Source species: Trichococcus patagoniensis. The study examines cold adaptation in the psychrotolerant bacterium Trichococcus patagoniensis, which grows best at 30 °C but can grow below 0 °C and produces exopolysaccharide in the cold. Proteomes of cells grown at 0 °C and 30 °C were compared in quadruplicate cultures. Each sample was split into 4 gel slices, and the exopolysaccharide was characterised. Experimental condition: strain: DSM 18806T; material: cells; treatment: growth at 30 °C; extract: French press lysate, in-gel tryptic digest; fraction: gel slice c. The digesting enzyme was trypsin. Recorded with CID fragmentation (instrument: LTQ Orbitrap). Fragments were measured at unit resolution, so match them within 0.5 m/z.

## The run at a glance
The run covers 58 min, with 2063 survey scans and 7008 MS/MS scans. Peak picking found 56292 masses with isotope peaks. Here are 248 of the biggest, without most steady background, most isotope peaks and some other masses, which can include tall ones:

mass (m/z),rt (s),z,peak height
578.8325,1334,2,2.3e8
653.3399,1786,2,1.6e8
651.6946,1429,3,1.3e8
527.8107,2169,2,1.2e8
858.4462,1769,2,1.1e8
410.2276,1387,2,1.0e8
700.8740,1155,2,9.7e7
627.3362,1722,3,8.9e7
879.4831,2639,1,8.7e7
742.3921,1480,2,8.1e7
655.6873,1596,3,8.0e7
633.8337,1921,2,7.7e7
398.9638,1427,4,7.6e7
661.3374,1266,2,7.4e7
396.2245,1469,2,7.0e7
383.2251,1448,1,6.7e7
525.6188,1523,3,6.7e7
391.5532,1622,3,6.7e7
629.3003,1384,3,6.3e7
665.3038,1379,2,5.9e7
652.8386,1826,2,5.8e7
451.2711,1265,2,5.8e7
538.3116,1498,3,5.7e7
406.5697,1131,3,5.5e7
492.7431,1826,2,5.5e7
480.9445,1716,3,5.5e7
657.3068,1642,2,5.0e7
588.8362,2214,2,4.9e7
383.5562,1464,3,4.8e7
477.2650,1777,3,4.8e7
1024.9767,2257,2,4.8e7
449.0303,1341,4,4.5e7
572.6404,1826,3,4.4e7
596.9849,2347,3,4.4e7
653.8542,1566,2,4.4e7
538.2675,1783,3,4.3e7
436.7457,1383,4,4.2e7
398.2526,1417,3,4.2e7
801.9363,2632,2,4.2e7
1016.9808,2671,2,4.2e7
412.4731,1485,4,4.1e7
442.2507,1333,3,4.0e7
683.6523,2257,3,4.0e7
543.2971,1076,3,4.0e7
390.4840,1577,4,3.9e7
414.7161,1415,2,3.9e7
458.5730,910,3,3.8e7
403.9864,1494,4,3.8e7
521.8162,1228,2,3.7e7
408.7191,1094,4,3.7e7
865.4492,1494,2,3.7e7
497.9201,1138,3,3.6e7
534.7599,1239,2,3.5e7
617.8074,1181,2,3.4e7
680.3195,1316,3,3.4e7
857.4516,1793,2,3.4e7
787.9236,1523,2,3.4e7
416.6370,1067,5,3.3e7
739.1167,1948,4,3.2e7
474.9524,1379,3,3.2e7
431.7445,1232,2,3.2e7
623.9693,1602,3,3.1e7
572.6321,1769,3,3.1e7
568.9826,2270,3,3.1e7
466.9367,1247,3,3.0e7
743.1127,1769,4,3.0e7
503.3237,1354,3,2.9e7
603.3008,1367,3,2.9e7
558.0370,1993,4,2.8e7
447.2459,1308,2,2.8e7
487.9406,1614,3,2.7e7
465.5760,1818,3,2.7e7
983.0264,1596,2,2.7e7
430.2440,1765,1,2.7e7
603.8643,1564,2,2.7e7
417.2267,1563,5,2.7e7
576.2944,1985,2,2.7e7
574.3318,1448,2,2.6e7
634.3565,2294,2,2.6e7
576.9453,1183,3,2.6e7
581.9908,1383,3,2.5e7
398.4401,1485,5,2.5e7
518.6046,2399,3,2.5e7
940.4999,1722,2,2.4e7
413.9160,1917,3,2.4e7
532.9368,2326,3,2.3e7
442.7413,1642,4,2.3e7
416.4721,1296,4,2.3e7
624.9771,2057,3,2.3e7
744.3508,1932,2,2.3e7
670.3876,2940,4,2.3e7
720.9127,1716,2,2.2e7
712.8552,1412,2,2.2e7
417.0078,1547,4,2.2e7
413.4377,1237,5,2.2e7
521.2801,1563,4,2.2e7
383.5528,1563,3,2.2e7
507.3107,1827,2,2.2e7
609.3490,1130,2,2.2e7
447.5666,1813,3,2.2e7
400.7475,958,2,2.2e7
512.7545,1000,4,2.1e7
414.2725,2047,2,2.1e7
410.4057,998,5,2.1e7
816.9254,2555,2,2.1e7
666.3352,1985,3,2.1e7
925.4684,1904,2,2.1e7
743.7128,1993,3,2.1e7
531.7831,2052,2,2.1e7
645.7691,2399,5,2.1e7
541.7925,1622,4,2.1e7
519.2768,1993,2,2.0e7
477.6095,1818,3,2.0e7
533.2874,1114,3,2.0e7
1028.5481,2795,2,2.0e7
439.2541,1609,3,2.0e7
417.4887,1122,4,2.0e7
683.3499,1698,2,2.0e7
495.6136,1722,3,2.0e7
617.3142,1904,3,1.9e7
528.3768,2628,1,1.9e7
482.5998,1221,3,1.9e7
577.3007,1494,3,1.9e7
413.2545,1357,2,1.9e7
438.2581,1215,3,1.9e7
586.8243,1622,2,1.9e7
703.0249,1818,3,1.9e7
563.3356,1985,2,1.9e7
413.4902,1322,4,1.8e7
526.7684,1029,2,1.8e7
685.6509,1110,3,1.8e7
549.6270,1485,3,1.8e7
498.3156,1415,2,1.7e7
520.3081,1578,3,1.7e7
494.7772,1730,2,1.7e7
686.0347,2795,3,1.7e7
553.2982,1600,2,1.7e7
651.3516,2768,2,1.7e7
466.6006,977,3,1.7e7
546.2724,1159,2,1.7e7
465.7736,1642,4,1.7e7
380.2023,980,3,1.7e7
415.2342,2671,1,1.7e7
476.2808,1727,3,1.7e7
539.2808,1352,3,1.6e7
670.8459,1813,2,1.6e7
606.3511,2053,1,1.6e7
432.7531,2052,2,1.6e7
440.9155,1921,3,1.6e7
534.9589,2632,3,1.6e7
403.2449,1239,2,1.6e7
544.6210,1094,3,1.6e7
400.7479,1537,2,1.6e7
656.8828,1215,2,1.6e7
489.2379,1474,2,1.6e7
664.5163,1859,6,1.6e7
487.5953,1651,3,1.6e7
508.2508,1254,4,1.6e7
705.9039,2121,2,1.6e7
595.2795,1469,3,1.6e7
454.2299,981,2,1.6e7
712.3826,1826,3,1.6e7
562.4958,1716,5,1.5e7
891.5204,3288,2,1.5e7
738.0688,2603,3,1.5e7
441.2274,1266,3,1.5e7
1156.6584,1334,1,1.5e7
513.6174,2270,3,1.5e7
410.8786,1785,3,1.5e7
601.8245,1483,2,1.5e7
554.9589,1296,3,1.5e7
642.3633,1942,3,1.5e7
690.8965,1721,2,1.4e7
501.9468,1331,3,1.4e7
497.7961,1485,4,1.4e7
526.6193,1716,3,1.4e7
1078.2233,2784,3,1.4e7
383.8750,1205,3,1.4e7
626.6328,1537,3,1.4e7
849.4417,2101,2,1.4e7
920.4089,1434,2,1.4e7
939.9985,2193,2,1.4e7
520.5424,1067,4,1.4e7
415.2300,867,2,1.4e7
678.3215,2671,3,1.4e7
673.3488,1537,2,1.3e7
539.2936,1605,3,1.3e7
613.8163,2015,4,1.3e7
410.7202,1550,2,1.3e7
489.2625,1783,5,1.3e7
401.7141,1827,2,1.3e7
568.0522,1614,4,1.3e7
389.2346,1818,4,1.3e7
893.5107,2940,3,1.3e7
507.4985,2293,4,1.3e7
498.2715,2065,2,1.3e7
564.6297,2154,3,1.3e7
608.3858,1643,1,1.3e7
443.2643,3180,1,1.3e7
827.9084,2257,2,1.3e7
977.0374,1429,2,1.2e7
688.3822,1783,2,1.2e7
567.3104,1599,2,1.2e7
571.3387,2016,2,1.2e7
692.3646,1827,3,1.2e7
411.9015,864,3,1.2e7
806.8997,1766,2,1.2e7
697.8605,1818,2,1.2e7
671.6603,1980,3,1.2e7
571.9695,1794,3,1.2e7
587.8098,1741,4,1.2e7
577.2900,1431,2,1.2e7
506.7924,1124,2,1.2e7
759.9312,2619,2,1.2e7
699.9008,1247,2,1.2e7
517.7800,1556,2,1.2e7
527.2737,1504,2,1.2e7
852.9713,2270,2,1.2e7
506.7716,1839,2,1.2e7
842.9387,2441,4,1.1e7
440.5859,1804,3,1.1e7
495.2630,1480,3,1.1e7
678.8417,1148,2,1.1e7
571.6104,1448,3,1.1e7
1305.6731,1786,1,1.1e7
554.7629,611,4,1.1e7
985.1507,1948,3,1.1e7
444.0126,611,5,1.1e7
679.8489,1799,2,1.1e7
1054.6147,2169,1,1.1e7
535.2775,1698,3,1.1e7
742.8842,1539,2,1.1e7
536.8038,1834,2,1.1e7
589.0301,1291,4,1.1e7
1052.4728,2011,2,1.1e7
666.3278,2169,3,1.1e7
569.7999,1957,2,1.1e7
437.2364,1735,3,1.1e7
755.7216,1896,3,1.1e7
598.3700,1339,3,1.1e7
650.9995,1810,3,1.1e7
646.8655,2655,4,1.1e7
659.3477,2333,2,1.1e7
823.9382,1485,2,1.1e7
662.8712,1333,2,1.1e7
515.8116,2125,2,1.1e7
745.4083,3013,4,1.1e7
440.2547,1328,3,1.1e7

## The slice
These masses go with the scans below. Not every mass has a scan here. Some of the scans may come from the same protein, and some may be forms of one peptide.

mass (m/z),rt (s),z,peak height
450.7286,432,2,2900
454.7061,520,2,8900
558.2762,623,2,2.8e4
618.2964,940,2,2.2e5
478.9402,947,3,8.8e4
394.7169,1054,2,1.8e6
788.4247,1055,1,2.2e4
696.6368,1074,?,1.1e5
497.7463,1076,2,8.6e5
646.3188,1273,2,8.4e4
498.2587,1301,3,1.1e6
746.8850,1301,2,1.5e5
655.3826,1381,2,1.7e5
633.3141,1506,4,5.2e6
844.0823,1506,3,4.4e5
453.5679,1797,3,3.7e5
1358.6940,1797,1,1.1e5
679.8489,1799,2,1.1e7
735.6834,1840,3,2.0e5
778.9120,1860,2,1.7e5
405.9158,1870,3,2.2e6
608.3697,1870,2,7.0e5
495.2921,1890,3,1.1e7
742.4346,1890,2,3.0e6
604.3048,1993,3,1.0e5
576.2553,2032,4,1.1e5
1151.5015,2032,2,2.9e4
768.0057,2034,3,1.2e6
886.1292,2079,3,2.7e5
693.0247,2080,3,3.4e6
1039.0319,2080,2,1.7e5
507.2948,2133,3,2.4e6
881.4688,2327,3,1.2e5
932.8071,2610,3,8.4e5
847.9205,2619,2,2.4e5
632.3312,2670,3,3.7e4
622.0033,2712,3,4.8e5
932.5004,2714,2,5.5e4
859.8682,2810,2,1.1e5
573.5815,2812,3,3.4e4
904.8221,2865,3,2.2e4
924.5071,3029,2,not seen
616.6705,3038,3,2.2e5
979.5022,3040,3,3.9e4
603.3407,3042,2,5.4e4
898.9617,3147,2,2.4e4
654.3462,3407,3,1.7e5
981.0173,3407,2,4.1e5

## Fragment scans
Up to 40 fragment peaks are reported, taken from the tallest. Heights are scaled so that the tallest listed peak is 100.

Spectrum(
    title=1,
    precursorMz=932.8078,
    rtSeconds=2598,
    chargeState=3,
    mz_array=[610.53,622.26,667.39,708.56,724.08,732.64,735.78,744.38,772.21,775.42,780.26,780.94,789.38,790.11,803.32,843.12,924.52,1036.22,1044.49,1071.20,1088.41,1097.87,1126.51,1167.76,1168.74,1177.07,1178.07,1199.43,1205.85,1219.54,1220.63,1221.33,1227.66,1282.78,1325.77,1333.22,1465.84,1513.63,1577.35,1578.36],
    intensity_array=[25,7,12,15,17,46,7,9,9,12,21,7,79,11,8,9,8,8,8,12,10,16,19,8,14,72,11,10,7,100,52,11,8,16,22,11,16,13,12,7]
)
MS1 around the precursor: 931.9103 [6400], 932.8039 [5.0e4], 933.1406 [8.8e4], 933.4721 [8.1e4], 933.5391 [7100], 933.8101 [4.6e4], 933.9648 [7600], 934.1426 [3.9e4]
Peaks accounted for: {"708.56": "y6", "1219.54": "y11", "610.53": "y11^2", "1088.41": "y20^2", "622.26": "b5", "732.64": "b13^2", "789.38": "b14^2 +L", "1126.51": "b20^2", "1177.07": "b21^2 +T", "1325.77": "b24^2 +PIS", "735.78": "y14-H2O^2", "724.08": "b13-H2O^2", "1036.22": "b19-H2O^2", "1220.63": "y11 iso1"}
Ranking:
- SEYNKTEDMPIGVLPVDSIYTPISK - 0.90
Protein: DNA-directed RNA polymerase subunit alpha (rpoA, A0A2T5IP77)

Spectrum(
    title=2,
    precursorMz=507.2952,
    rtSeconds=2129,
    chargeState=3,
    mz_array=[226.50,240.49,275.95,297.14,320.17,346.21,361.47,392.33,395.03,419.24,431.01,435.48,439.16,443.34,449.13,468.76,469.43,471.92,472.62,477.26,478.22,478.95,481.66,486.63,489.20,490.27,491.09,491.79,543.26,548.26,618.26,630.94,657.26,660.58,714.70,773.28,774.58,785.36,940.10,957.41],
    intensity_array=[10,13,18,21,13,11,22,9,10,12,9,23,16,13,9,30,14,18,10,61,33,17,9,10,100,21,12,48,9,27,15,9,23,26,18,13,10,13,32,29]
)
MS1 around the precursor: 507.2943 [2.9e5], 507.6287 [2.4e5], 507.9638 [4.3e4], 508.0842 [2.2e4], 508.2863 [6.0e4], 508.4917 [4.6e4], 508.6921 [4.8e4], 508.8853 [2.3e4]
Peaks accounted for: {"543.26": "y4", "435.48": "y7^2 +DNP", "489.20": "b9^2"}
Ranking:
- LQPLQADNPVIRR - 0.35
Protein: Uroporphyrinogen decarboxylase (C8U37_10434, A0A2T5INK6), if the peptide is right

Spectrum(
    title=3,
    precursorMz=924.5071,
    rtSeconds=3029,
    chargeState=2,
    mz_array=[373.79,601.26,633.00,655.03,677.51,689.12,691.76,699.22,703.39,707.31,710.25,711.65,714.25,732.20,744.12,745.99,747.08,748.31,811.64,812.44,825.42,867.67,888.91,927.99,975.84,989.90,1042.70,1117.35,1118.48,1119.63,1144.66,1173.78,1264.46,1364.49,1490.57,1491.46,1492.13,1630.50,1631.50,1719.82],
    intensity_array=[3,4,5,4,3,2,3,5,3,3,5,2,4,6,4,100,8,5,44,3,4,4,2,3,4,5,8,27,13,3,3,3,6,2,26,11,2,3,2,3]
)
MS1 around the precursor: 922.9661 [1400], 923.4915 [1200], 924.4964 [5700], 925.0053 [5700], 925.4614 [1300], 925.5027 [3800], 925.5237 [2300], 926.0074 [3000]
Peaks accounted for: {"1117.35": "y10", "1264.46": "y11 +F", "1490.57": "y13 +PE", "745.99": "y13^2", "811.64": "y14^2 +M", "867.67": "y15^2 +L", "1630.50": "b14", "703.39": "a6", "1118.48": "y10 iso1", "1491.46": "y13 iso1", "1631.50": "b14 iso1"}
Ranking:
- LLMPEFPVEKFVEAAK - 0.90
Protein: Branched-chain-amino-acid aminotransferase (C8U37_1301, A0A2T5I8S7)

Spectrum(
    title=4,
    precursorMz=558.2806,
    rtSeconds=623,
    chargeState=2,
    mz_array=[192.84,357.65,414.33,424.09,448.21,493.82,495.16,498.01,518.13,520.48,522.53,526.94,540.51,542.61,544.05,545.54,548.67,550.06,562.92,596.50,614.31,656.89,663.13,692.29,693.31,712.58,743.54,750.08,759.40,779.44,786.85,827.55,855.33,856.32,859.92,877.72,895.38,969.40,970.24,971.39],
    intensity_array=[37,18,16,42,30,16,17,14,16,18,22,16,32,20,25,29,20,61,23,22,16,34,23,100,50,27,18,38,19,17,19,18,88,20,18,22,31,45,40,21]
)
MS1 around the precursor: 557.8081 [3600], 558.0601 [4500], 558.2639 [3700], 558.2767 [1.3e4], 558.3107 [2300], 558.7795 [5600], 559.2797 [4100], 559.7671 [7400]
Peaks accounted for: {"424.09": "y3 +YNK", "895.38": "y7", "692.29": "b6", "855.33": "b7 +Y", "969.40": "b8 +N", "448.21": "y7^2 or a4", "693.31": "b6 iso1", "856.32": "b7 iso1"}
Ranking:
- GYVRSEYNK - 0.98
Protein: DNA-directed RNA polymerase subunit alpha (rpoA, A0A2T5IP77)

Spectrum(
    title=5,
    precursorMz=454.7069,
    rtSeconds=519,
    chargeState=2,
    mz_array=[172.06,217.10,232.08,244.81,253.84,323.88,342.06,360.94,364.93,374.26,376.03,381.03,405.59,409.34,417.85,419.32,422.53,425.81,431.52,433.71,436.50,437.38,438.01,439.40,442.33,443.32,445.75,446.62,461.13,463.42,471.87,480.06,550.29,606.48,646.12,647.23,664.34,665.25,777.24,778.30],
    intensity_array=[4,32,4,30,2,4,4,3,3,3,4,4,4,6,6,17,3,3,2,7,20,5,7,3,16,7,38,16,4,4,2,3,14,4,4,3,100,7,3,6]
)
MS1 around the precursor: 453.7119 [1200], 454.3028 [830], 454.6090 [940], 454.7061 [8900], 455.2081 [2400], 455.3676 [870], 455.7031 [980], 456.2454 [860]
Peaks accounted for: {"463.42": "y3 +C[Carbamidomethyl]QR", "550.29": "y4 +S", "664.34": "y5 +N", "606.48": "b5", "342.06": "b3-NH3", "217.10": "a2", "445.75": "precursor-H2O^2", "665.25": "y5 iso1"}
Ranking:
- MINSC[Carbamidomethyl]QR - 0.99
Protein: Branched-chain-amino-acid aminotransferase (C8U37_1301, A0A2T5I8S7)

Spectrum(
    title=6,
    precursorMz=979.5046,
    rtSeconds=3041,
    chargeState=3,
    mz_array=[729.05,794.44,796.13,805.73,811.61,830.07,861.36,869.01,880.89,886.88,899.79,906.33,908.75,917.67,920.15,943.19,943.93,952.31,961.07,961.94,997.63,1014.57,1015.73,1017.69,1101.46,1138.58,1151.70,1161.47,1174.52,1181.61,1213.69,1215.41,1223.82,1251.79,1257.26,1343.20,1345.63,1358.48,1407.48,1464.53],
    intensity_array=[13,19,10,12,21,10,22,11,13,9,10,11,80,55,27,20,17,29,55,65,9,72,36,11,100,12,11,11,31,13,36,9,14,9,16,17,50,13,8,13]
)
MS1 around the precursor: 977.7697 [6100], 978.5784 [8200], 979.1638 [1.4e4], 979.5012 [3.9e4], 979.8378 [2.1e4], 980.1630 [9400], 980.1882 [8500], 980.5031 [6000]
Peaks accounted for: {"1014.57": "y10", "1101.46": "y11 +S", "880.89": "y17^2", "1151.70": "y22^2", "861.36": "b15^2", "961.94": "b17^2 +IS", "1174.52": "b21^2", "917.67": "y9 or b16^2", "1015.73": "y10 iso1"}
Ranking:
- NIYDKLTLDVWTDGSISPEEAVSLAAK as its M+1 isotope - 0.90
Protein: DNA-directed RNA polymerase subunit alpha (rpoA, A0A2T5IP77)

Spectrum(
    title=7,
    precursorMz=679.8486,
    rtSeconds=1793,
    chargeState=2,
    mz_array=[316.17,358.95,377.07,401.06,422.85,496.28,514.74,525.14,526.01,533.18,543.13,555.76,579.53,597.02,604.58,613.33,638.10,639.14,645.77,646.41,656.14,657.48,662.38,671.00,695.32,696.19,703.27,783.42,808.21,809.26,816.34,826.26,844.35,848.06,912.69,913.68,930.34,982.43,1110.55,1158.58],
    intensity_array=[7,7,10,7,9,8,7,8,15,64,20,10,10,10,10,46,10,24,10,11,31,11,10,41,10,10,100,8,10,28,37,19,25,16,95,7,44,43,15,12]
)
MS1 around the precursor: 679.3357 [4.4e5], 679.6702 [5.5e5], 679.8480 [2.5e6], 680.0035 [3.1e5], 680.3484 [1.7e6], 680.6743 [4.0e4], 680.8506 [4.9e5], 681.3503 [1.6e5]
Peaks accounted for: {"377.07": "y3 +QDD", "533.18": "y4 +R", "646.41": "y5 +L", "703.27": "y6 +G", "816.34": "y7 +L", "930.34": "y8 +N", "1158.58": "y10 +DL", "316.17": "b3 +LSD", "543.13": "b5 +LN", "656.14": "b6 +L", "826.26": "b8 +GL", "982.43": "b9 +R", "1110.55": "b10 +Q", "555.76": "b10^2", "613.33": "b11^2 +D", "358.95": "y3-H2O", "525.14": "b5-H2O", "526.01": "b5-NH3", "639.14": "b6-NH3", "695.32": "b7-H2O", "696.19": "b7-NH3", "809.26": "b8-NH3", "401.06": "a4", "671.00": "precursor-H2O^2"}
Ranking:
- LSDLNLGLRQDD - 0.99
Protein: DNA-directed RNA polymerase subunit alpha (rpoA, A0A2T5IP77)

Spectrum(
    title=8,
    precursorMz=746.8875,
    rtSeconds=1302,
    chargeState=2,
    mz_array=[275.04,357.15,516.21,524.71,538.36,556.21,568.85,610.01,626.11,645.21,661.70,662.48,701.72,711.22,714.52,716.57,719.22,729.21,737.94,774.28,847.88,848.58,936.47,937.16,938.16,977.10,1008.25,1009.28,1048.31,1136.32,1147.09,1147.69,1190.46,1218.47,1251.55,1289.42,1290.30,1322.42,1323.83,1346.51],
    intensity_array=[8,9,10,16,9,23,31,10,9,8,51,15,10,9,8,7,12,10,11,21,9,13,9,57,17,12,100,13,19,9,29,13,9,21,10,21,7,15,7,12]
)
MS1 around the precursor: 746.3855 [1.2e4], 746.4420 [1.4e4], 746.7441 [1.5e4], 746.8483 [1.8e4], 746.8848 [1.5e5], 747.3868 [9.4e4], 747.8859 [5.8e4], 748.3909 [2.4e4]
Peaks accounted for: {"275.04": "y3 +AGK", "516.21": "y6 +AVA", "645.21": "y7 +E", "774.28": "y8 +E", "937.16": "y9 +Y", "1008.25": "y10 +A", "1136.32": "y11 +K", "568.85": "y11^2", "1251.55": "y12 +D", "626.11": "y12^2", "1322.42": "y13 +A", "661.70": "y13^2", "711.22": "y14^2 +V", "357.15": "b4", "556.21": "b6 +KA", "719.22": "b7 +Y", "977.10": "b9 +EE", "1048.31": "b10 +A", "524.71": "b10^2", "1218.47": "b12 +VA", "1289.42": "b13 +A", "1346.51": "b14 +G", "1190.46": "a12", "737.94": "precursor-H2O^2", "938.16": "y9 iso1", "1009.28": "y10 iso1", "1290.30": "b13 iso1"}
Ranking:
- AVADKAYEEAVAAGK - 0.99
Protein: Isocitrate dehydrogenase [NADP] (C8U37_101225, A0A2T5IRE4)

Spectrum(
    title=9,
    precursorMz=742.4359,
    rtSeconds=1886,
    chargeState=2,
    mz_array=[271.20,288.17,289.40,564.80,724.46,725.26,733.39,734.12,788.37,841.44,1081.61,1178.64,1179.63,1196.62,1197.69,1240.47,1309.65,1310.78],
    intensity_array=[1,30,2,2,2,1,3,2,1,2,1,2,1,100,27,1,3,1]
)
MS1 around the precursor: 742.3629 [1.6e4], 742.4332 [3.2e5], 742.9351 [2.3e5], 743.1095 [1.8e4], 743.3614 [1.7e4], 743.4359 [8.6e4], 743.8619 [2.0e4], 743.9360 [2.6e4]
Peaks accounted for: {"288.17": "y2 +IR", "1081.61": "b10", "1196.62": "b11 +D", "1309.65": "b12 +I", "1178.64": "b11-H2O", "733.39": "precursor-H2O^2", "734.12": "precursor-NH3^2", "1197.69": "b11 iso1", "1310.78": "b12 iso1"}
Ranking:
- ILEAIRQSGLDIR - 0.90
Protein: GDP-mannose 4,6-dehydratase (gmd, A0A2T5IQ36)

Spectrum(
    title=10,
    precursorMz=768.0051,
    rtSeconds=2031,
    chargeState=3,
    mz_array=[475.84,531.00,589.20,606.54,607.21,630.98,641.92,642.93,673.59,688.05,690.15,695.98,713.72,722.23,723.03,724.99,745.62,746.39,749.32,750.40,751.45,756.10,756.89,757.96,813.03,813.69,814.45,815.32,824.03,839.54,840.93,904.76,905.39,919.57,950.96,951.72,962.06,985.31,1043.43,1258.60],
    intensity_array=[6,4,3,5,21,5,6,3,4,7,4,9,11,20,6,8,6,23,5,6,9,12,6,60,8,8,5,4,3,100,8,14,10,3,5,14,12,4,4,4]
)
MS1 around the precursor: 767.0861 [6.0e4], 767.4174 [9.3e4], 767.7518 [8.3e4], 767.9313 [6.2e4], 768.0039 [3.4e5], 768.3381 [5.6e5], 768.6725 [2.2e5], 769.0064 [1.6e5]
Peaks accounted for: {"757.96": "y13^2", "904.76": "y15^2 +MY", "962.06": "y16^2 +N", "1043.43": "y17^2 +Y", "695.98": "y17^3", "607.21": "b5-H2O or y5-H2O", "713.72": "y12-H2O^2 or y12-NH3^2", "722.23": "y12^2 or y6-NH3", "839.54": "y14^2 or b14^2"}
Ranking:
- ESYNMYAC[Carbamidomethyl]NGILFNHESPR - 0.90
Protein: GDP-mannose 4,6-dehydratase (gmd, A0A2T5IQ36)

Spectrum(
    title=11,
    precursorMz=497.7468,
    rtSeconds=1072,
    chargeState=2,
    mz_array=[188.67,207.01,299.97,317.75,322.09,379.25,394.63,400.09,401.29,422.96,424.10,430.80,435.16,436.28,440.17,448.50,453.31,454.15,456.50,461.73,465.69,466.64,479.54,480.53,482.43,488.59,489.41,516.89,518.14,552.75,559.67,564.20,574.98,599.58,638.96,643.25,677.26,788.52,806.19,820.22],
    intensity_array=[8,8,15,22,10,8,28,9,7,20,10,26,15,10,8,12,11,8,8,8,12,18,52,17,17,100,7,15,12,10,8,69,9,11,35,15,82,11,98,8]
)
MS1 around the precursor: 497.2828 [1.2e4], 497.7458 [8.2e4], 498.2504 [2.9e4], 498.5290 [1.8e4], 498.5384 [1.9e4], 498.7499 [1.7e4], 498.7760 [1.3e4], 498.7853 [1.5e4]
Peaks accounted for: {"322.09": "y2 +M[Oxidation]R", "435.16": "y3 +I", "564.20": "y4 +E", "677.26": "y5 +I", "806.19": "y6 +E", "820.22": "b7", "299.97": "b3-H2O", "488.59": "precursor-H2O^2"}
Ranking:
- STEIEIM[Oxidation]R - 0.99
Protein: Cell division protein FtsX (C8U37_106156, A0A2T5IMH6)

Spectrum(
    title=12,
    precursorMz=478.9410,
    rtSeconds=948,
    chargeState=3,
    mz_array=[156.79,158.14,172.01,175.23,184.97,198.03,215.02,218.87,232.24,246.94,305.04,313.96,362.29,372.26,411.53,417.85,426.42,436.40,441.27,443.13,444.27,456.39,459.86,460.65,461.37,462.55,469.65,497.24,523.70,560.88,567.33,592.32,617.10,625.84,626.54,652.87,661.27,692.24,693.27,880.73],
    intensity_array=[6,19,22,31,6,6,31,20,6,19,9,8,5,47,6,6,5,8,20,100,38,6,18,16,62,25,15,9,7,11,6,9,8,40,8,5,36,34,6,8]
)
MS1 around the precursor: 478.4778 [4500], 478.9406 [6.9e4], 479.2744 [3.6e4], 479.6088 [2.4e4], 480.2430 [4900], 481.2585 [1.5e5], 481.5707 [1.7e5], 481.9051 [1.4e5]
Peaks accounted for: {"175.23": "y1 +R", "372.26": "y6^2", "497.24": "y8^2 +LH", "625.84": "y10^2 +EK", "661.27": "y11^2 +A", "184.97": "b2 +IA", "313.96": "b3 +E", "692.24": "b6 +KLH", "523.70": "b9^2 +PQE", "693.27": "b6 iso1"}
Ranking:
- IAEKLHPQEITR - 0.99
Protein: DNA polymerase III delta prime subunit (C8U37_11618, A0A2T5IFR9)

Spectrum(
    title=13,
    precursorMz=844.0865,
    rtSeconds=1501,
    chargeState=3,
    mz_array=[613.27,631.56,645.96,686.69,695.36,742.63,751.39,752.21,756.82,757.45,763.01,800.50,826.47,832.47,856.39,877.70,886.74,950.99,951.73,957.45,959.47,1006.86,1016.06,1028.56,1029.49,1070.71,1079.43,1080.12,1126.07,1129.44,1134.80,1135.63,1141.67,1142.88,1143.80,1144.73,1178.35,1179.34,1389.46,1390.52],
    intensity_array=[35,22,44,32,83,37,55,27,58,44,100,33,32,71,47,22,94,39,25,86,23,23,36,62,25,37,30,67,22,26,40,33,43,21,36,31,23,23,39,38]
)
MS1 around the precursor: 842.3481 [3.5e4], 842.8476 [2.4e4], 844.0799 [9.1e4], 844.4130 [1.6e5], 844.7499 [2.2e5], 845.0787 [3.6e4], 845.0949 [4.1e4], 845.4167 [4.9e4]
Peaks accounted for: {"613.27": "y5", "957.45": "y8 +TNE", "1028.56": "y9 +A", "1141.67": "y10 +L", "886.74": "y15^2", "950.99": "y16^2 +E", "1079.43": "y18^2 +QE", "1143.80": "y19^2 +Q", "763.01": "y19^3", "800.50": "y20^3 +L", "645.96": "b10^2", "1389.46": "b11 +V", "695.36": "b11^2", "959.47": "b16^2", "1129.44": "b19^2 +THT", "1178.35": "b20^2 +V", "877.70": "y15-H2O^2", "856.39": "y7 or b7", "1006.86": "y17-H2O^2 or y17-NH3^2", "1029.49": "y9 iso1", "1390.52": "b11 iso1"}
Ranking:
- MLQQEEPRDYVLATNETHTVR - 0.99
Protein: GDP-mannose 4,6-dehydratase (gmd, A0A2T5IQ36)

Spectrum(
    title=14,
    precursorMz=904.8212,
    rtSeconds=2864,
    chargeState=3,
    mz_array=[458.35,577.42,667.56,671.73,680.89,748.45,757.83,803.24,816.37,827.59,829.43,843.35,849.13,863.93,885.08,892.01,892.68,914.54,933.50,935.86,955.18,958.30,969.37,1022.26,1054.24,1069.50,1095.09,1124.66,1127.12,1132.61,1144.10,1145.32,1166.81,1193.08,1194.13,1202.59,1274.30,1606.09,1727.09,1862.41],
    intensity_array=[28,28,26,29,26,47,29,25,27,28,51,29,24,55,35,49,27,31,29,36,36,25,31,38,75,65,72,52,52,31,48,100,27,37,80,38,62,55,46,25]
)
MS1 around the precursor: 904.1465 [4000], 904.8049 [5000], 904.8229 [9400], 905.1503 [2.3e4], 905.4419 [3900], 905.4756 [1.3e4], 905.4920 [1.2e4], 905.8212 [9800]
Peaks accounted for: {"1069.50": "y9", "1144.10": "y19^2", "667.56": "b6", "757.83": "b13^2", "914.54": "b16^2 +ELA", "1145.32": "b20^2", "1202.59": "b21^2 +L", "958.30": "y16-NH3^2", "1193.08": "b21-H2O^2"}
Ranking:
- ALIQQLNKENFNTELAAYDILYK - 0.90
Protein: trans-2-enoyl-CoA reductase (NAD(+)) (C8U37_11826, A0A2T5IEH6)

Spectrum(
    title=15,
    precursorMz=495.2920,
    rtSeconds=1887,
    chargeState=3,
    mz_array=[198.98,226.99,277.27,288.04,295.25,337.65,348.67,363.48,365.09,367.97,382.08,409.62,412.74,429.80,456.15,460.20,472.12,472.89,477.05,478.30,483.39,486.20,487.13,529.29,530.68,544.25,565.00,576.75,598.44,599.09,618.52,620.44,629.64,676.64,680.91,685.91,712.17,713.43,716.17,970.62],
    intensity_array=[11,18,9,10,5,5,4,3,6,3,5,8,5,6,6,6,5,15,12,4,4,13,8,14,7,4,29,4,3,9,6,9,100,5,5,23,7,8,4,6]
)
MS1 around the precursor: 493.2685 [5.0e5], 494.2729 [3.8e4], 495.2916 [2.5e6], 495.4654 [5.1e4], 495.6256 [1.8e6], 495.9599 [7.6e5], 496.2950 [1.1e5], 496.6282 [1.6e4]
Peaks accounted for: {"288.04": "y2 +IR", "472.89": "y8^2", "529.29": "y9^2 +I", "565.00": "y10^2 +A", "629.64": "y11^2 +E", "685.91": "y12^2 +L", "226.99": "b2 +IL", "348.67": "b6^2", "412.74": "b7^2 +Q", "599.09": "b11^2", "620.44": "y11-H2O^2"}
Ranking:
- ILEAIRQSGLDIR - 0.99
Protein: GDP-mannose 4,6-dehydratase (gmd, A0A2T5IQ36)

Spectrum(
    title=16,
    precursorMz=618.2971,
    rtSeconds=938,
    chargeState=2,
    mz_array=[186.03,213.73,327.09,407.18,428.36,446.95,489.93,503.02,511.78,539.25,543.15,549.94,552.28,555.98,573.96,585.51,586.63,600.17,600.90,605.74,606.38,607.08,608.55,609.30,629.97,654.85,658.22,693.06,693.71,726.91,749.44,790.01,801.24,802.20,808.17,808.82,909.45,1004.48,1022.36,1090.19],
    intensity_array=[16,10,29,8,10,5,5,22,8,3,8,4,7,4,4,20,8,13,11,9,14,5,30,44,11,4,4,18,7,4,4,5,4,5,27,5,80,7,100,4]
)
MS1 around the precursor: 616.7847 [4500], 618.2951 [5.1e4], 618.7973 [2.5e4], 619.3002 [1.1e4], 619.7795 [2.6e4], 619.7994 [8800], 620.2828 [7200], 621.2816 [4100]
Peaks accounted for: {"606.38": "y6", "693.06": "y7 +S", "808.17": "y8 +D", "909.45": "y9 +T", "1022.36": "y10 +L", "511.78": "y10^2", "213.73": "b2 +NV", "327.09": "b3 +L", "428.36": "b4 +T", "543.15": "b5 +D", "629.97": "b6 +S", "802.20": "b8 +GD", "1004.48": "y10-H2O", "552.28": "y11-H2O^2", "186.03": "a2", "609.30": "precursor-H2O^2"}
Ranking:
- NVLTDSGDSTAR - 0.99
Protein: Nucleoside ABC transporter membrane protein (C8U37_10730, A0A2T5ILH5)

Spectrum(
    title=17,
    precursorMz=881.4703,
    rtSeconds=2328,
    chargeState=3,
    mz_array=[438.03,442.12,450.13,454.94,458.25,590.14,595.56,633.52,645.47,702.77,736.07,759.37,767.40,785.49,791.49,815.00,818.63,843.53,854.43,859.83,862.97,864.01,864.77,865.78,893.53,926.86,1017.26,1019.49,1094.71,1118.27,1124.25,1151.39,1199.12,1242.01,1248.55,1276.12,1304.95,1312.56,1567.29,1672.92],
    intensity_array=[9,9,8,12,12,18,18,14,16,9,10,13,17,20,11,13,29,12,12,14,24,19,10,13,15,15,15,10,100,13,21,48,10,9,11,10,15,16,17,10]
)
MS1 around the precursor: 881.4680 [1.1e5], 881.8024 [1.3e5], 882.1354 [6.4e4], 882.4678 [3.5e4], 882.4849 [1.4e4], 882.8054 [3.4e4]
Peaks accounted for: {"893.53": "y7", "854.43": "y14^2", "1094.71": "y19^2", "1151.39": "y20^2 +L", "791.49": "y21^3 +A", "1199.12": "b22^2", "1248.55": "b23^2 +V"}
Ranking:
- GNVALGVNPLGC[Carbamidomethyl]KQEVLNQIEYVK - 0.90
Protein: trans-2-enoyl-CoA reductase (NAD(+)) (C8U37_11826, A0A2T5IEH6)

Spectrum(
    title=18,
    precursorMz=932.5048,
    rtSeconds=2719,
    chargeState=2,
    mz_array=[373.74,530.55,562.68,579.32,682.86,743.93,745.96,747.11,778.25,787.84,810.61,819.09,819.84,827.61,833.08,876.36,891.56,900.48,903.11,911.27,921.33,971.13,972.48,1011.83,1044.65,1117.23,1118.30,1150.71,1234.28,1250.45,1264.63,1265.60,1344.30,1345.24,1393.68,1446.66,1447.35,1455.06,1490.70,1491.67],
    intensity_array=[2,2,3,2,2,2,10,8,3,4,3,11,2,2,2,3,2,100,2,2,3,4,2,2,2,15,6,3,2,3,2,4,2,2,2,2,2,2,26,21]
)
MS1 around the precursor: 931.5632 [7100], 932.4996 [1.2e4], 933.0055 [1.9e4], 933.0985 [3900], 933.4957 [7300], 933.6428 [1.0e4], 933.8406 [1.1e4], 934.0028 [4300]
Against scan 3, the neutral mass is about 16.00 Da heavier. The peaks in common include scan 3's y10, y13 and y13^2.
Peaks accounted for: {"921.33": "y8", "1117.23": "y10 +PV", "1490.70": "y13 +PEF", "745.96": "y13^2", "819.09": "y14^2 +M[Oxidation]", "1446.66": "b12", "1118.30": "y10 iso1", "1491.67": "y13 iso1"}
Ranking:
- LLM[Oxidation]PEFPVEKFVEAAK - 0.99
Protein: Branched-chain-amino-acid aminotransferase (C8U37_1301, A0A2T5I8S7)

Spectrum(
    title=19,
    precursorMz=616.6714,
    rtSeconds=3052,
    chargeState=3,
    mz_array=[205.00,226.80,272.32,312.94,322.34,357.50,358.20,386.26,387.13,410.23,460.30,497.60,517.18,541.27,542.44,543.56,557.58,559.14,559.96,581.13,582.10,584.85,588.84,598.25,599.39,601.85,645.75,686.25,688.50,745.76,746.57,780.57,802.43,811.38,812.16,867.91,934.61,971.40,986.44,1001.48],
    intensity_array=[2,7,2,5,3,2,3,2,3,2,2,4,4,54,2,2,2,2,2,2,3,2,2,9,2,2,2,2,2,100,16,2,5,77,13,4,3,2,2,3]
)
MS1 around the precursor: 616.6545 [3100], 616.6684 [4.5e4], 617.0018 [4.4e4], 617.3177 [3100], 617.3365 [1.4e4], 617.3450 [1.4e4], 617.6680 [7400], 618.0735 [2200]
Same neutral mass as scan 3, at another charge and at about the same time. Recurring here: that scan's y13^2, y14^2 and y15^2.
Peaks accounted for: {"517.18": "y5", "559.14": "y10^2", "745.76": "y13^2 +PEF", "497.60": "y13^3", "811.38": "y14^2 +M", "541.27": "y14^3", "867.91": "y15^2 +L", "358.20": "b3 +LLM", "780.57": "b13^2", "802.43": "y14-H2O^2"}
Ranking:
- LLMPEFPVEKFVEAAK - 0.90
Protein: Branched-chain-amino-acid aminotransferase (C8U37_1301, A0A2T5I8S7)

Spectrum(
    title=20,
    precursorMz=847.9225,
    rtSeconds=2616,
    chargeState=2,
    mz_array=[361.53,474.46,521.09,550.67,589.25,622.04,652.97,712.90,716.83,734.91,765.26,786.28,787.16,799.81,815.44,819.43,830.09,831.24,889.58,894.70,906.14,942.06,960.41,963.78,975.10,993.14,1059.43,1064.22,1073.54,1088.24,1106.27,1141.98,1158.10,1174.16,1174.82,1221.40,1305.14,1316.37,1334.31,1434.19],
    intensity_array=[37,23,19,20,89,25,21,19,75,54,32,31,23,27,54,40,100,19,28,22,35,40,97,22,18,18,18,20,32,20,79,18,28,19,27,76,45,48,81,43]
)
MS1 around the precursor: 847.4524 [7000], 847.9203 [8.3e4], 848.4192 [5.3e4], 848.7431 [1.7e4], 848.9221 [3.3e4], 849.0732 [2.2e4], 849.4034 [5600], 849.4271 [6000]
Peaks accounted for: {"474.46": "y4", "589.25": "y5 +D", "960.41": "y8 +EEL", "1073.54": "y9 +I", "1174.82": "y10 +T", "521.09": "b4", "622.04": "b5 +T", "993.14": "b8 +IEE", "1106.27": "b9 +L", "1221.40": "b10 +D", "1334.31": "b11 +L", "1088.24": "b9-H2O"}
Ranking:
- M[Oxidation]LEMTIEELDLSVR - 0.55
- MLEM[Oxidation]TIEELDLSVR - 0.40
Too few site-determining ions to place the modification firmly.
Protein: DNA-directed RNA polymerase subunit alpha (rpoA, A0A2T5IP77)

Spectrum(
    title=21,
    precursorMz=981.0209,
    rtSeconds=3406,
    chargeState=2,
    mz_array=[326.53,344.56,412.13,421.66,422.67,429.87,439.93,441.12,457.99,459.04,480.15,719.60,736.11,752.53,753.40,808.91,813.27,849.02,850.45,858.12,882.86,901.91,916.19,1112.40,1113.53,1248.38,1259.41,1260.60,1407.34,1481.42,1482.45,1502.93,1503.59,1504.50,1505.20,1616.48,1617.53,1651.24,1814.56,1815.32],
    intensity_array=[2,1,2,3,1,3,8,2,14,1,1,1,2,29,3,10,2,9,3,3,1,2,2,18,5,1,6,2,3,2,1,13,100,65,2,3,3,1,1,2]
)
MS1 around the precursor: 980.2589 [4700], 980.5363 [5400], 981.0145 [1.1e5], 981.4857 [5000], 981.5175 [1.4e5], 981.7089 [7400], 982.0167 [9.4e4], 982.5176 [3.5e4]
Peaks accounted for: {"480.15": "y4", "916.19": "y7 +YC[Carbamidomethyl]I", "1112.40": "y9 +PV", "1259.41": "y10 +F", "1503.59": "y12 +PF", "752.53": "y12^2", "1616.48": "y13 +I", "808.91": "y13^2", "858.12": "y14^2 +V", "901.91": "y15^2 +S", "457.99": "b5", "849.02": "b8 +PFF", "1481.42": "b13", "439.93": "b5-H2O", "429.87": "a5", "441.12": "b5-H2O iso1", "459.04": "b5 iso1", "1113.53": "y9 iso1", "1260.60": "y10 iso1", "1482.45": "b13 iso1", "1504.50": "y12 iso1", "1617.53": "y13 iso1"}
Ranking:
- ASSVIPFFPVYC[Carbamidomethyl]IGLYK - 0.99
Protein: trans-2-enoyl-CoA reductase (NAD(+)) (C8U37_11826, A0A2T5IEH6)

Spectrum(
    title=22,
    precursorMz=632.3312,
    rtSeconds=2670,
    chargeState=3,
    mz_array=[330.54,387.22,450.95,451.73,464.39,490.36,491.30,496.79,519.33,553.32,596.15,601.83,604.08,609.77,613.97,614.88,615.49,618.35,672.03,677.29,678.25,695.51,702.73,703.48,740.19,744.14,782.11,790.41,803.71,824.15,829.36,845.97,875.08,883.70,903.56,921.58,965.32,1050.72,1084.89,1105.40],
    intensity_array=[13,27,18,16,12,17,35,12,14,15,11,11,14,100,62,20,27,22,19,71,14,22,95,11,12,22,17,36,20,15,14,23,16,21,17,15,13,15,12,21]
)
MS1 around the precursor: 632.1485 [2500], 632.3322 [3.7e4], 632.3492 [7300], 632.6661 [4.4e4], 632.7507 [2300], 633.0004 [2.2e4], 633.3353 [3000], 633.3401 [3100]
Peaks accounted for: {"491.30": "y5", "677.29": "y6 +W", "790.41": "y7 +L", "903.56": "y8 +L", "496.79": "b8^2", "1105.40": "b9 +L", "553.32": "b9^2", "609.77": "b10^2 +L", "702.73": "b11^2 +W", "875.08": "b15^2", "618.35": "b5-NH3", "678.25": "y6 iso1"}
Ranking:
- YFRPAEVELLWGDATK - 0.90
Protein: GDP-mannose 4,6-dehydratase (gmd, A0A2T5IQ36)

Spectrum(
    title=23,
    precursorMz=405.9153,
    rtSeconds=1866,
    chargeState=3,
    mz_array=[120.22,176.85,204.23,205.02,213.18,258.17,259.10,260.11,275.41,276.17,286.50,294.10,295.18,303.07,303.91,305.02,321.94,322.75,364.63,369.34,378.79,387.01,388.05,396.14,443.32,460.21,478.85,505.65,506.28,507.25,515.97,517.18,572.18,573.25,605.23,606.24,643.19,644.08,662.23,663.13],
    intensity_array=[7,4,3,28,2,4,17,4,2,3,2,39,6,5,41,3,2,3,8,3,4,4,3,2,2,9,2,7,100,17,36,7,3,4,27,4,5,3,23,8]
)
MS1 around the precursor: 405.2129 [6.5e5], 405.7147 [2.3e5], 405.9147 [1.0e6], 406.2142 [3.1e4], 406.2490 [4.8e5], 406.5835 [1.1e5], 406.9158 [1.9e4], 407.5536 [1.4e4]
Peaks accounted for: {"460.21": "y4", "573.25": "y5 +I", "515.97": "y10^2", "572.18": "b6", "286.50": "b6^2", "643.19": "b7 +A", "478.85": "b10^2 +ISI", "644.08": "b7 iso1"}
Ranking:
- GKSIGEAISILK - 0.99
Protein: Large ribosomal subunit protein uL22 (rplV, A0A2T5IP96)

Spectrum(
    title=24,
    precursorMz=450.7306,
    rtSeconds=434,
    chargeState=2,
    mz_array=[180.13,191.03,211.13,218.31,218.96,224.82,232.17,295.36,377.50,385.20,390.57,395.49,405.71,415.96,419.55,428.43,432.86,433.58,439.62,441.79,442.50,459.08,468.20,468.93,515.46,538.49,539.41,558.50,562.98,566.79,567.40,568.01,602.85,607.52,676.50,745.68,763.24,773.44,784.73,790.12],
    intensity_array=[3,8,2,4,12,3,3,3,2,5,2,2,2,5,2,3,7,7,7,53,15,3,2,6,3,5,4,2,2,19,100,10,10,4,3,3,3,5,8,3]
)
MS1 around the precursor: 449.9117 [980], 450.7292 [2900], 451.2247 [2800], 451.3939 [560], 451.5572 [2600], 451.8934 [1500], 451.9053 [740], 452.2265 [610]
Peaks accounted for: {"676.50": "y6", "441.79": "precursor-H2O^2"}
Ranking:
- HSTIATDR - 0.85
Protein: GDP-mannose 4,6-dehydratase (gmd, A0A2T5IQ36)

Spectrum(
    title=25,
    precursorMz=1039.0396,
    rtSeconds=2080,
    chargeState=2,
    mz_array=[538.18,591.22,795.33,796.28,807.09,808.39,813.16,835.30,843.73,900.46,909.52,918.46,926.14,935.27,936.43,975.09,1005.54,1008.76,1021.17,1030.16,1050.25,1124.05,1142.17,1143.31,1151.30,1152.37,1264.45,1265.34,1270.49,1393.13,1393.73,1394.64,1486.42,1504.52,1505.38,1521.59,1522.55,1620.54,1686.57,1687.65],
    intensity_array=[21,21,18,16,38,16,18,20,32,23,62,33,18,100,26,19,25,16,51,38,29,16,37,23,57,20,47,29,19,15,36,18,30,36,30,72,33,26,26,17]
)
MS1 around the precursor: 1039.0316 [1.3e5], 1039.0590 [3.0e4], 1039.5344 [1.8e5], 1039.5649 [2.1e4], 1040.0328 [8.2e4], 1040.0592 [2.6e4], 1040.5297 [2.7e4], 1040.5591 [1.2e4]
Peaks accounted for: {"591.22": "y5", "807.09": "y7 +SE", "935.27": "y8 +K", "1050.25": "y9 +D", "1151.30": "y10 +T", "1264.45": "y11 +L", "1521.59": "y13 +QE", "1620.54": "y14 +V", "918.46": "y16^2 +NT", "975.09": "y17^2 +I", "813.16": "b8", "926.14": "b9 +L", "1270.49": "b12 +TDK", "1486.42": "b14 +SE", "1686.57": "b16 +AE", "843.73": "b16^2", "1504.52": "y13-NH3", "538.18": "b6-H2O", "1030.16": "precursor-H2O^2", "936.43": "y8 iso1", "1152.37": "y10 iso1", "1265.34": "y11 iso1", "1505.38": "y13-NH3 iso1", "1522.55": "y13 iso1", "1687.65": "b16 iso1"}
Ranking:
- AGINTVQELTDKSEAEMIK - 0.90
Protein: DNA-directed RNA polymerase subunit alpha (rpoA, A0A2T5IP77)

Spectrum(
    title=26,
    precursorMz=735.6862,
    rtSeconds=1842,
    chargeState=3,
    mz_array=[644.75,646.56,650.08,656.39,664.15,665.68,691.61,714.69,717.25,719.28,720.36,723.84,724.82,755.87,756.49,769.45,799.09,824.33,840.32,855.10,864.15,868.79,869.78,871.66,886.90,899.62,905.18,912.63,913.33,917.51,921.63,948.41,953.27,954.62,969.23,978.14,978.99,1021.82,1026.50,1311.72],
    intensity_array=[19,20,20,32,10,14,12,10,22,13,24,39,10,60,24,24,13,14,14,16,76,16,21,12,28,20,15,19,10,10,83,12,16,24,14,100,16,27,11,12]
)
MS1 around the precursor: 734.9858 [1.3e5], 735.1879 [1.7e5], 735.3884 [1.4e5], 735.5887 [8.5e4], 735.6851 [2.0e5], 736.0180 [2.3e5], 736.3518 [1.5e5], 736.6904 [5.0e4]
Peaks accounted for: {"824.33": "y8", "1311.72": "y12", "656.39": "y12^2", "755.87": "y14^2 +AK", "864.15": "y16^2 +SE", "921.63": "y17^2 +D", "978.14": "y18^2 +L", "1021.82": "y19^2 +S", "691.61": "b12^2", "871.66": "b16^2", "719.28": "y7-H2O", "769.45": "b14-H2O^2", "720.36": "y13^2 or y7-NH3"}
Ranking:
- YSLDSEAKPFDQSSEGAFVK - 0.99
Protein: Lipoprotein (C8U37_12227, A0A2T5IC83)

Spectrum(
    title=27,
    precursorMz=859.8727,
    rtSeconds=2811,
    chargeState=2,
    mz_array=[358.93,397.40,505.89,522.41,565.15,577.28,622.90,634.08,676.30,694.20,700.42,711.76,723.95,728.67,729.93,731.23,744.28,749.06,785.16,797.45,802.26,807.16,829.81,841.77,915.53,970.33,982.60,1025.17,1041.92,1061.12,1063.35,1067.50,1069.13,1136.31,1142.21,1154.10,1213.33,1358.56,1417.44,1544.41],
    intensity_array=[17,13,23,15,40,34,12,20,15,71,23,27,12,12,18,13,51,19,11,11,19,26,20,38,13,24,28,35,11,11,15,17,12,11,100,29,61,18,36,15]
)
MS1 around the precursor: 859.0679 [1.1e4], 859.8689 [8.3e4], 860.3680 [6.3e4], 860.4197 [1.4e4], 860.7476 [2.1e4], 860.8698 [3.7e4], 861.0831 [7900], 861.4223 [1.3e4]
Peaks accounted for: {"565.15": "y4", "694.20": "y5 +E", "807.16": "y6 +I", "970.33": "y7 +Y", "1142.21": "y9 +GD", "1213.33": "y10 +A", "1417.44": "y12 +GF", "802.26": "y13^2 +W", "358.93": "b3 +DWG", "505.89": "b4 +F", "577.28": "b5 +A", "634.08": "b6 +G", "749.06": "b7 +D", "1025.17": "b9 +YI", "1154.10": "b10 +E", "1358.56": "b12 +GM[Oxidation]", "1544.41": "b13 +W", "731.23": "b7-H2O", "1136.31": "b10-H2O"}
Ranking:
- DWGFAGDYIEGM[Oxidation]WR - 0.99
Protein: GDP-mannose 4,6-dehydratase (gmd, A0A2T5IQ36)

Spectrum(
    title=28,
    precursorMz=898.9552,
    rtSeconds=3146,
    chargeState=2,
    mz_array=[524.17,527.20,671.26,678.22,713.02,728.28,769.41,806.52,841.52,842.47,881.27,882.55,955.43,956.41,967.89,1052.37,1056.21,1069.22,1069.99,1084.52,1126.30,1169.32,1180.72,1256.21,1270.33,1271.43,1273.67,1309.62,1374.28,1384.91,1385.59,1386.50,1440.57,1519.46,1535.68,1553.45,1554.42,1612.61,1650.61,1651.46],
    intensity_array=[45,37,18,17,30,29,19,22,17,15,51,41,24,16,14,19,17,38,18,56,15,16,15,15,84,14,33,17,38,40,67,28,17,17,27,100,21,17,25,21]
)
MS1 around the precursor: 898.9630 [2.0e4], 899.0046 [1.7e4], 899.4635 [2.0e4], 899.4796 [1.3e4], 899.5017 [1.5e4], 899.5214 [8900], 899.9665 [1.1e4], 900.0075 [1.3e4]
Peaks accounted for: {"524.17": "y4", "671.26": "y5 +F", "728.28": "y6 +G", "841.52": "y7 +L", "955.43": "y8 +N", "1084.52": "y9 +E", "1270.33": "y10 +W", "1385.59": "y11 +D", "1612.61": "y13 +NI", "527.20": "b5", "713.02": "b6 +W", "1069.22": "b9 +ENL", "1126.30": "b10 +G", "1273.67": "b11 +F", "1650.61": "b14 +TYI", "1052.37": "b9-NH3", "1519.46": "b13-H2O", "1271.43": "y10 iso1", "1386.50": "y11 iso1", "1651.46": "b14 iso1"}
Ranking:
- ALNIDWENLGFTYIK - 0.90
Protein: Branched-chain-amino-acid aminotransferase (C8U37_1301, A0A2T5I8S7)

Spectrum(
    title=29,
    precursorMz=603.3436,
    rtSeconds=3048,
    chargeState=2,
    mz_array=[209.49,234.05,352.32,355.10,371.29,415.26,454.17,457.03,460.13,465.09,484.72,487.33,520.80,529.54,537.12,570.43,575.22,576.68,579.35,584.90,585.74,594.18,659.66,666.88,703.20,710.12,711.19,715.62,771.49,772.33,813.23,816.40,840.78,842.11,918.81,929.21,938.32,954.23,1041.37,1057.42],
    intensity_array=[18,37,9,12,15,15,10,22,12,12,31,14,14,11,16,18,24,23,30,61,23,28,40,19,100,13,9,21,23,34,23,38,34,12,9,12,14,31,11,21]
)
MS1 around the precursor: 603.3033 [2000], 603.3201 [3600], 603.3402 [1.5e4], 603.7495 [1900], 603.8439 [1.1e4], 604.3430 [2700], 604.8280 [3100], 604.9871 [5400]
Peaks accounted for: {"234.05": "y2 +SK", "460.13": "y4 +LL", "575.22": "y5 +D", "703.20": "y6 +Q", "352.32": "y6^2", "816.40": "y7 +I", "1041.37": "b9-H2O", "594.18": "precursor-H2O^2"}
Ranking:
- EFIIQDLLSK - 0.90
Protein: DNA-binding GntR family transcriptional regulator (C8U37_10438, A0A2T5INI9)

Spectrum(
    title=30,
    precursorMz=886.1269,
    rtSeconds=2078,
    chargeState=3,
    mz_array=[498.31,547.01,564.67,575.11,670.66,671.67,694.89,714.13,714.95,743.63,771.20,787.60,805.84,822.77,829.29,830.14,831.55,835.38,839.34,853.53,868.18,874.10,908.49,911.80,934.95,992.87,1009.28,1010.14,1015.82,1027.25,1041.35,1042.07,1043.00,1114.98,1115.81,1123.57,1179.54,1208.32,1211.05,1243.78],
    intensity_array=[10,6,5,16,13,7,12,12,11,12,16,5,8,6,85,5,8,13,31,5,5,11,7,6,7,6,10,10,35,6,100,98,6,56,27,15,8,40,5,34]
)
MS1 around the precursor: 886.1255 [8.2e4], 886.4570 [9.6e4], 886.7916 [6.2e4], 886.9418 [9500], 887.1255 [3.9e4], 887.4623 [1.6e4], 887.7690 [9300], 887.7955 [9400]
Peaks accounted for: {"743.63": "y6", "1243.78": "y11", "771.20": "y14^2 +ISP", "835.38": "y15^2 +E", "1041.35": "y19^2", "694.89": "y19^3", "1114.98": "y20^2 +F", "1179.54": "y21^2 +E", "1208.32": "y22^2 +G", "805.84": "y22^3", "853.53": "y24^3 +AA", "787.60": "b8", "498.31": "y4-H2O"}
Ranking:
- VAAGEFPDVTEISPDGNTIKVNQVR - 0.99
Protein: DNA polymerase III delta prime subunit (C8U37_11618, A0A2T5IFR9)

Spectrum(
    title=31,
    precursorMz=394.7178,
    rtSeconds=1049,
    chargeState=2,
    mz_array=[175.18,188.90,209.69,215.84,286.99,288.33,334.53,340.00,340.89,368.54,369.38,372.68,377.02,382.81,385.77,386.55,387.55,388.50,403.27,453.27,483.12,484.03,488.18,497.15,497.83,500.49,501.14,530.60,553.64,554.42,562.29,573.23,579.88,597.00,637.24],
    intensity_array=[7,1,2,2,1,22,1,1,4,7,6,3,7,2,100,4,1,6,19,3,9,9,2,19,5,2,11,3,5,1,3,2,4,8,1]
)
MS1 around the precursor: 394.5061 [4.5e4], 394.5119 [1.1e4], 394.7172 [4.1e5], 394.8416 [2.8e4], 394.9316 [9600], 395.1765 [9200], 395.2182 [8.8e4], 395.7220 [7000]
Peaks accounted for: {"175.18": "y1 +R", "288.33": "y2 +I", "403.27": "y3 +D", "573.23": "y5 +GL", "501.14": "b5", "483.12": "b5-H2O", "385.77": "precursor-H2O^2"}
Ranking:
- QSGLDIR - 0.95
Protein: GDP-mannose 4,6-dehydratase (gmd, A0A2T5IQ36)

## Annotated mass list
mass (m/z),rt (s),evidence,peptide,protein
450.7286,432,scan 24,HSTIATDR,gmd
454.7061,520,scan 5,MINSC[Carbamidomethyl]QR,Branched-chain-amino-acid aminotransferase (A0A2T5I8S7)
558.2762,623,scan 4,GYVRSEYNK,rpoA
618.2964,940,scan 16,NVLTDSGDSTAR,Nucleoside ABC transporter membrane protein (A0A2T5ILH5)
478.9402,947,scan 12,IAEKLHPQEITR,DNA polymerase III delta prime subunit (A0A2T5IFR9)
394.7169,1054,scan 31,QSGLDIR,gmd
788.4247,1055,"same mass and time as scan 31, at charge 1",QSGLDIR,gmd
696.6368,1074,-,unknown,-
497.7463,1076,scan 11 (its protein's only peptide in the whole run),STEIEIM[Oxidation]R,Cell division protein FtsX (A0A2T5IMH6) (rests on one peptide)
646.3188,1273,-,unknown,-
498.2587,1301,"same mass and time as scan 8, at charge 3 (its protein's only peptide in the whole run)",AVADKAYEEAVAAGK,Isocitrate dehydrogenase [NADP] (A0A2T5IRE4) (rests on one peptide)
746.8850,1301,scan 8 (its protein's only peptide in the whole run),AVADKAYEEAVAAGK,Isocitrate dehydrogenase [NADP] (A0A2T5IRE4) (rests on one peptide)
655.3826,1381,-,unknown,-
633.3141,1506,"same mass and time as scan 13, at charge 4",MLQQEEPRDYVLATNETHTVR,gmd
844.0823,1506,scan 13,MLQQEEPRDYVLATNETHTVR,gmd
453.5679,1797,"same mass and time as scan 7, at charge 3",LSDLNLGLRQDD,rpoA
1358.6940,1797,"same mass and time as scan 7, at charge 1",LSDLNLGLRQDD,rpoA
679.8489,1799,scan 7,LSDLNLGLRQDD,rpoA
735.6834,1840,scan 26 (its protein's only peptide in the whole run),YSLDSEAKPFDQSSEGAFVK,Lipoprotein (A0A2T5IC83) (rests on one peptide)
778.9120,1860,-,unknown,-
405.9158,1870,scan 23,GKSIGEAISILK,rplV
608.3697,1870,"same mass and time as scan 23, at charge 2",GKSIGEAISILK,rplV
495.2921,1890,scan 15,ILEAIRQSGLDIR,gmd
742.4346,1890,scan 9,ILEAIRQSGLDIR,gmd
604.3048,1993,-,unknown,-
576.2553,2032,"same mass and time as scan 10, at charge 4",ESYNMYAC[Carbamidomethyl]NGILFNHESPR,gmd
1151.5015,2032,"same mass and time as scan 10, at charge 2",ESYNMYAC[Carbamidomethyl]NGILFNHESPR,gmd
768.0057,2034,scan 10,ESYNMYAC[Carbamidomethyl]NGILFNHESPR,gmd
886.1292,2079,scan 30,VAAGEFPDVTEISPDGNTIKVNQVR,DNA polymerase III delta prime subunit (A0A2T5IFR9)
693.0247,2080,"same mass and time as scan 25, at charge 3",AGINTVQELTDKSEAEMIK,rpoA
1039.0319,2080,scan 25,AGINTVQELTDKSEAEMIK,rpoA
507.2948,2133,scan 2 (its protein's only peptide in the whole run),LQPLQADNPVIRR (only a guess),"Uroporphyrinogen decarboxylase (A0A2T5INK6), if the peptide is right (rests on one peptide)"
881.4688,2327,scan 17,GNVALGVNPLGC[Carbamidomethyl]KQEVLNQIEYVK,trans-2-enoyl-CoA reductase (NAD(+)) (A0A2T5IEH6)
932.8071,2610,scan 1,SEYNKTEDMPIGVLPVDSIYTPISK,rpoA
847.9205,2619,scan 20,M[Oxidation]LEMTIEELDLSVR (site uncertain),rpoA
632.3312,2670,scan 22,YFRPAEVELLWGDATK,gmd
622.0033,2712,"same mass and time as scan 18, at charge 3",LLM[Oxidation]PEFPVEKFVEAAK,Branched-chain-amino-acid aminotransferase (A0A2T5I8S7)
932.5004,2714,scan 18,LLM[Oxidation]PEFPVEKFVEAAK,Branched-chain-amino-acid aminotransferase (A0A2T5I8S7)
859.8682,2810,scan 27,DWGFAGDYIEGM[Oxidation]WR,gmd
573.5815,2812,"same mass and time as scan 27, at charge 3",DWGFAGDYIEGM[Oxidation]WR,gmd
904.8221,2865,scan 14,ALIQQLNKENFNTELAAYDILYK,trans-2-enoyl-CoA reductase (NAD(+)) (A0A2T5IEH6)
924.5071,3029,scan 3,LLMPEFPVEKFVEAAK,Branched-chain-amino-acid aminotransferase (A0A2T5I8S7)
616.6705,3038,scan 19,LLMPEFPVEKFVEAAK,Branched-chain-amino-acid aminotransferase (A0A2T5I8S7)
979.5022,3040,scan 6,NIYDKLTLDVWTDGSISPEEAVSLAAK as its M+1 isotope,rpoA
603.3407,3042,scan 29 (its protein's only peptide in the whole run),EFIIQDLLSK,DNA-binding GntR family transcriptional regulator (A0A2T5INI9) (rests on one peptide)
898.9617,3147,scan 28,ALNIDWENLGFTYIK,Branched-chain-amino-acid aminotransferase (A0A2T5I8S7)
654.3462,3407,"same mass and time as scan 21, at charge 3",ASSVIPFFPVYC[Carbamidomethyl]IGLYK,trans-2-enoyl-CoA reductase (NAD(+)) (A0A2T5IEH6)
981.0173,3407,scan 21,ASSVIPFFPVYC[Carbamidomethyl]IGLYK,trans-2-enoyl-CoA reductase (NAD(+)) (A0A2T5IEH6)

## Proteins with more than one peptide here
- Scans 1, 4, 6, 7, 20 and 25: 6 peptides of DNA-directed RNA polymerase subunit alpha (rpoA, A0A2T5IP77). These scans cover residues 147-175, 189-215, 248-261, 269-287 and 303-314 of its 314 residues.
- Scans 3, 5, 18, 19 and 28: 3 peptides of Branched-chain-amino-acid aminotransferase (C8U37_1301, A0A2T5I8S7). These scans cover residues 12-26 and 92-114 of its 349 residues.
- Scans 9, 10, 13, 15, 22, 24, 27 and 31: 7 peptides of GDP-mannose 4,6-dehydratase (gmd, A0A2T5IQ36). These scans cover residues 36-43, 112-124, 171-189, 224-258 and 299-314 of its 355 residues.
- Scans 12 and 30: 2 peptides of DNA polymerase III delta prime subunit (C8U37_11618, A0A2T5IFR9). These scans cover residues 78-102 and 292-303 of its 334 residues.
- Scans 14, 17 and 21: 3 peptides of trans-2-enoyl-CoA reductase (NAD(+)) (C8U37_11826, A0A2T5IEH6). These scans cover residues 10-33, 279-295 and 348-370 of its 398 residues.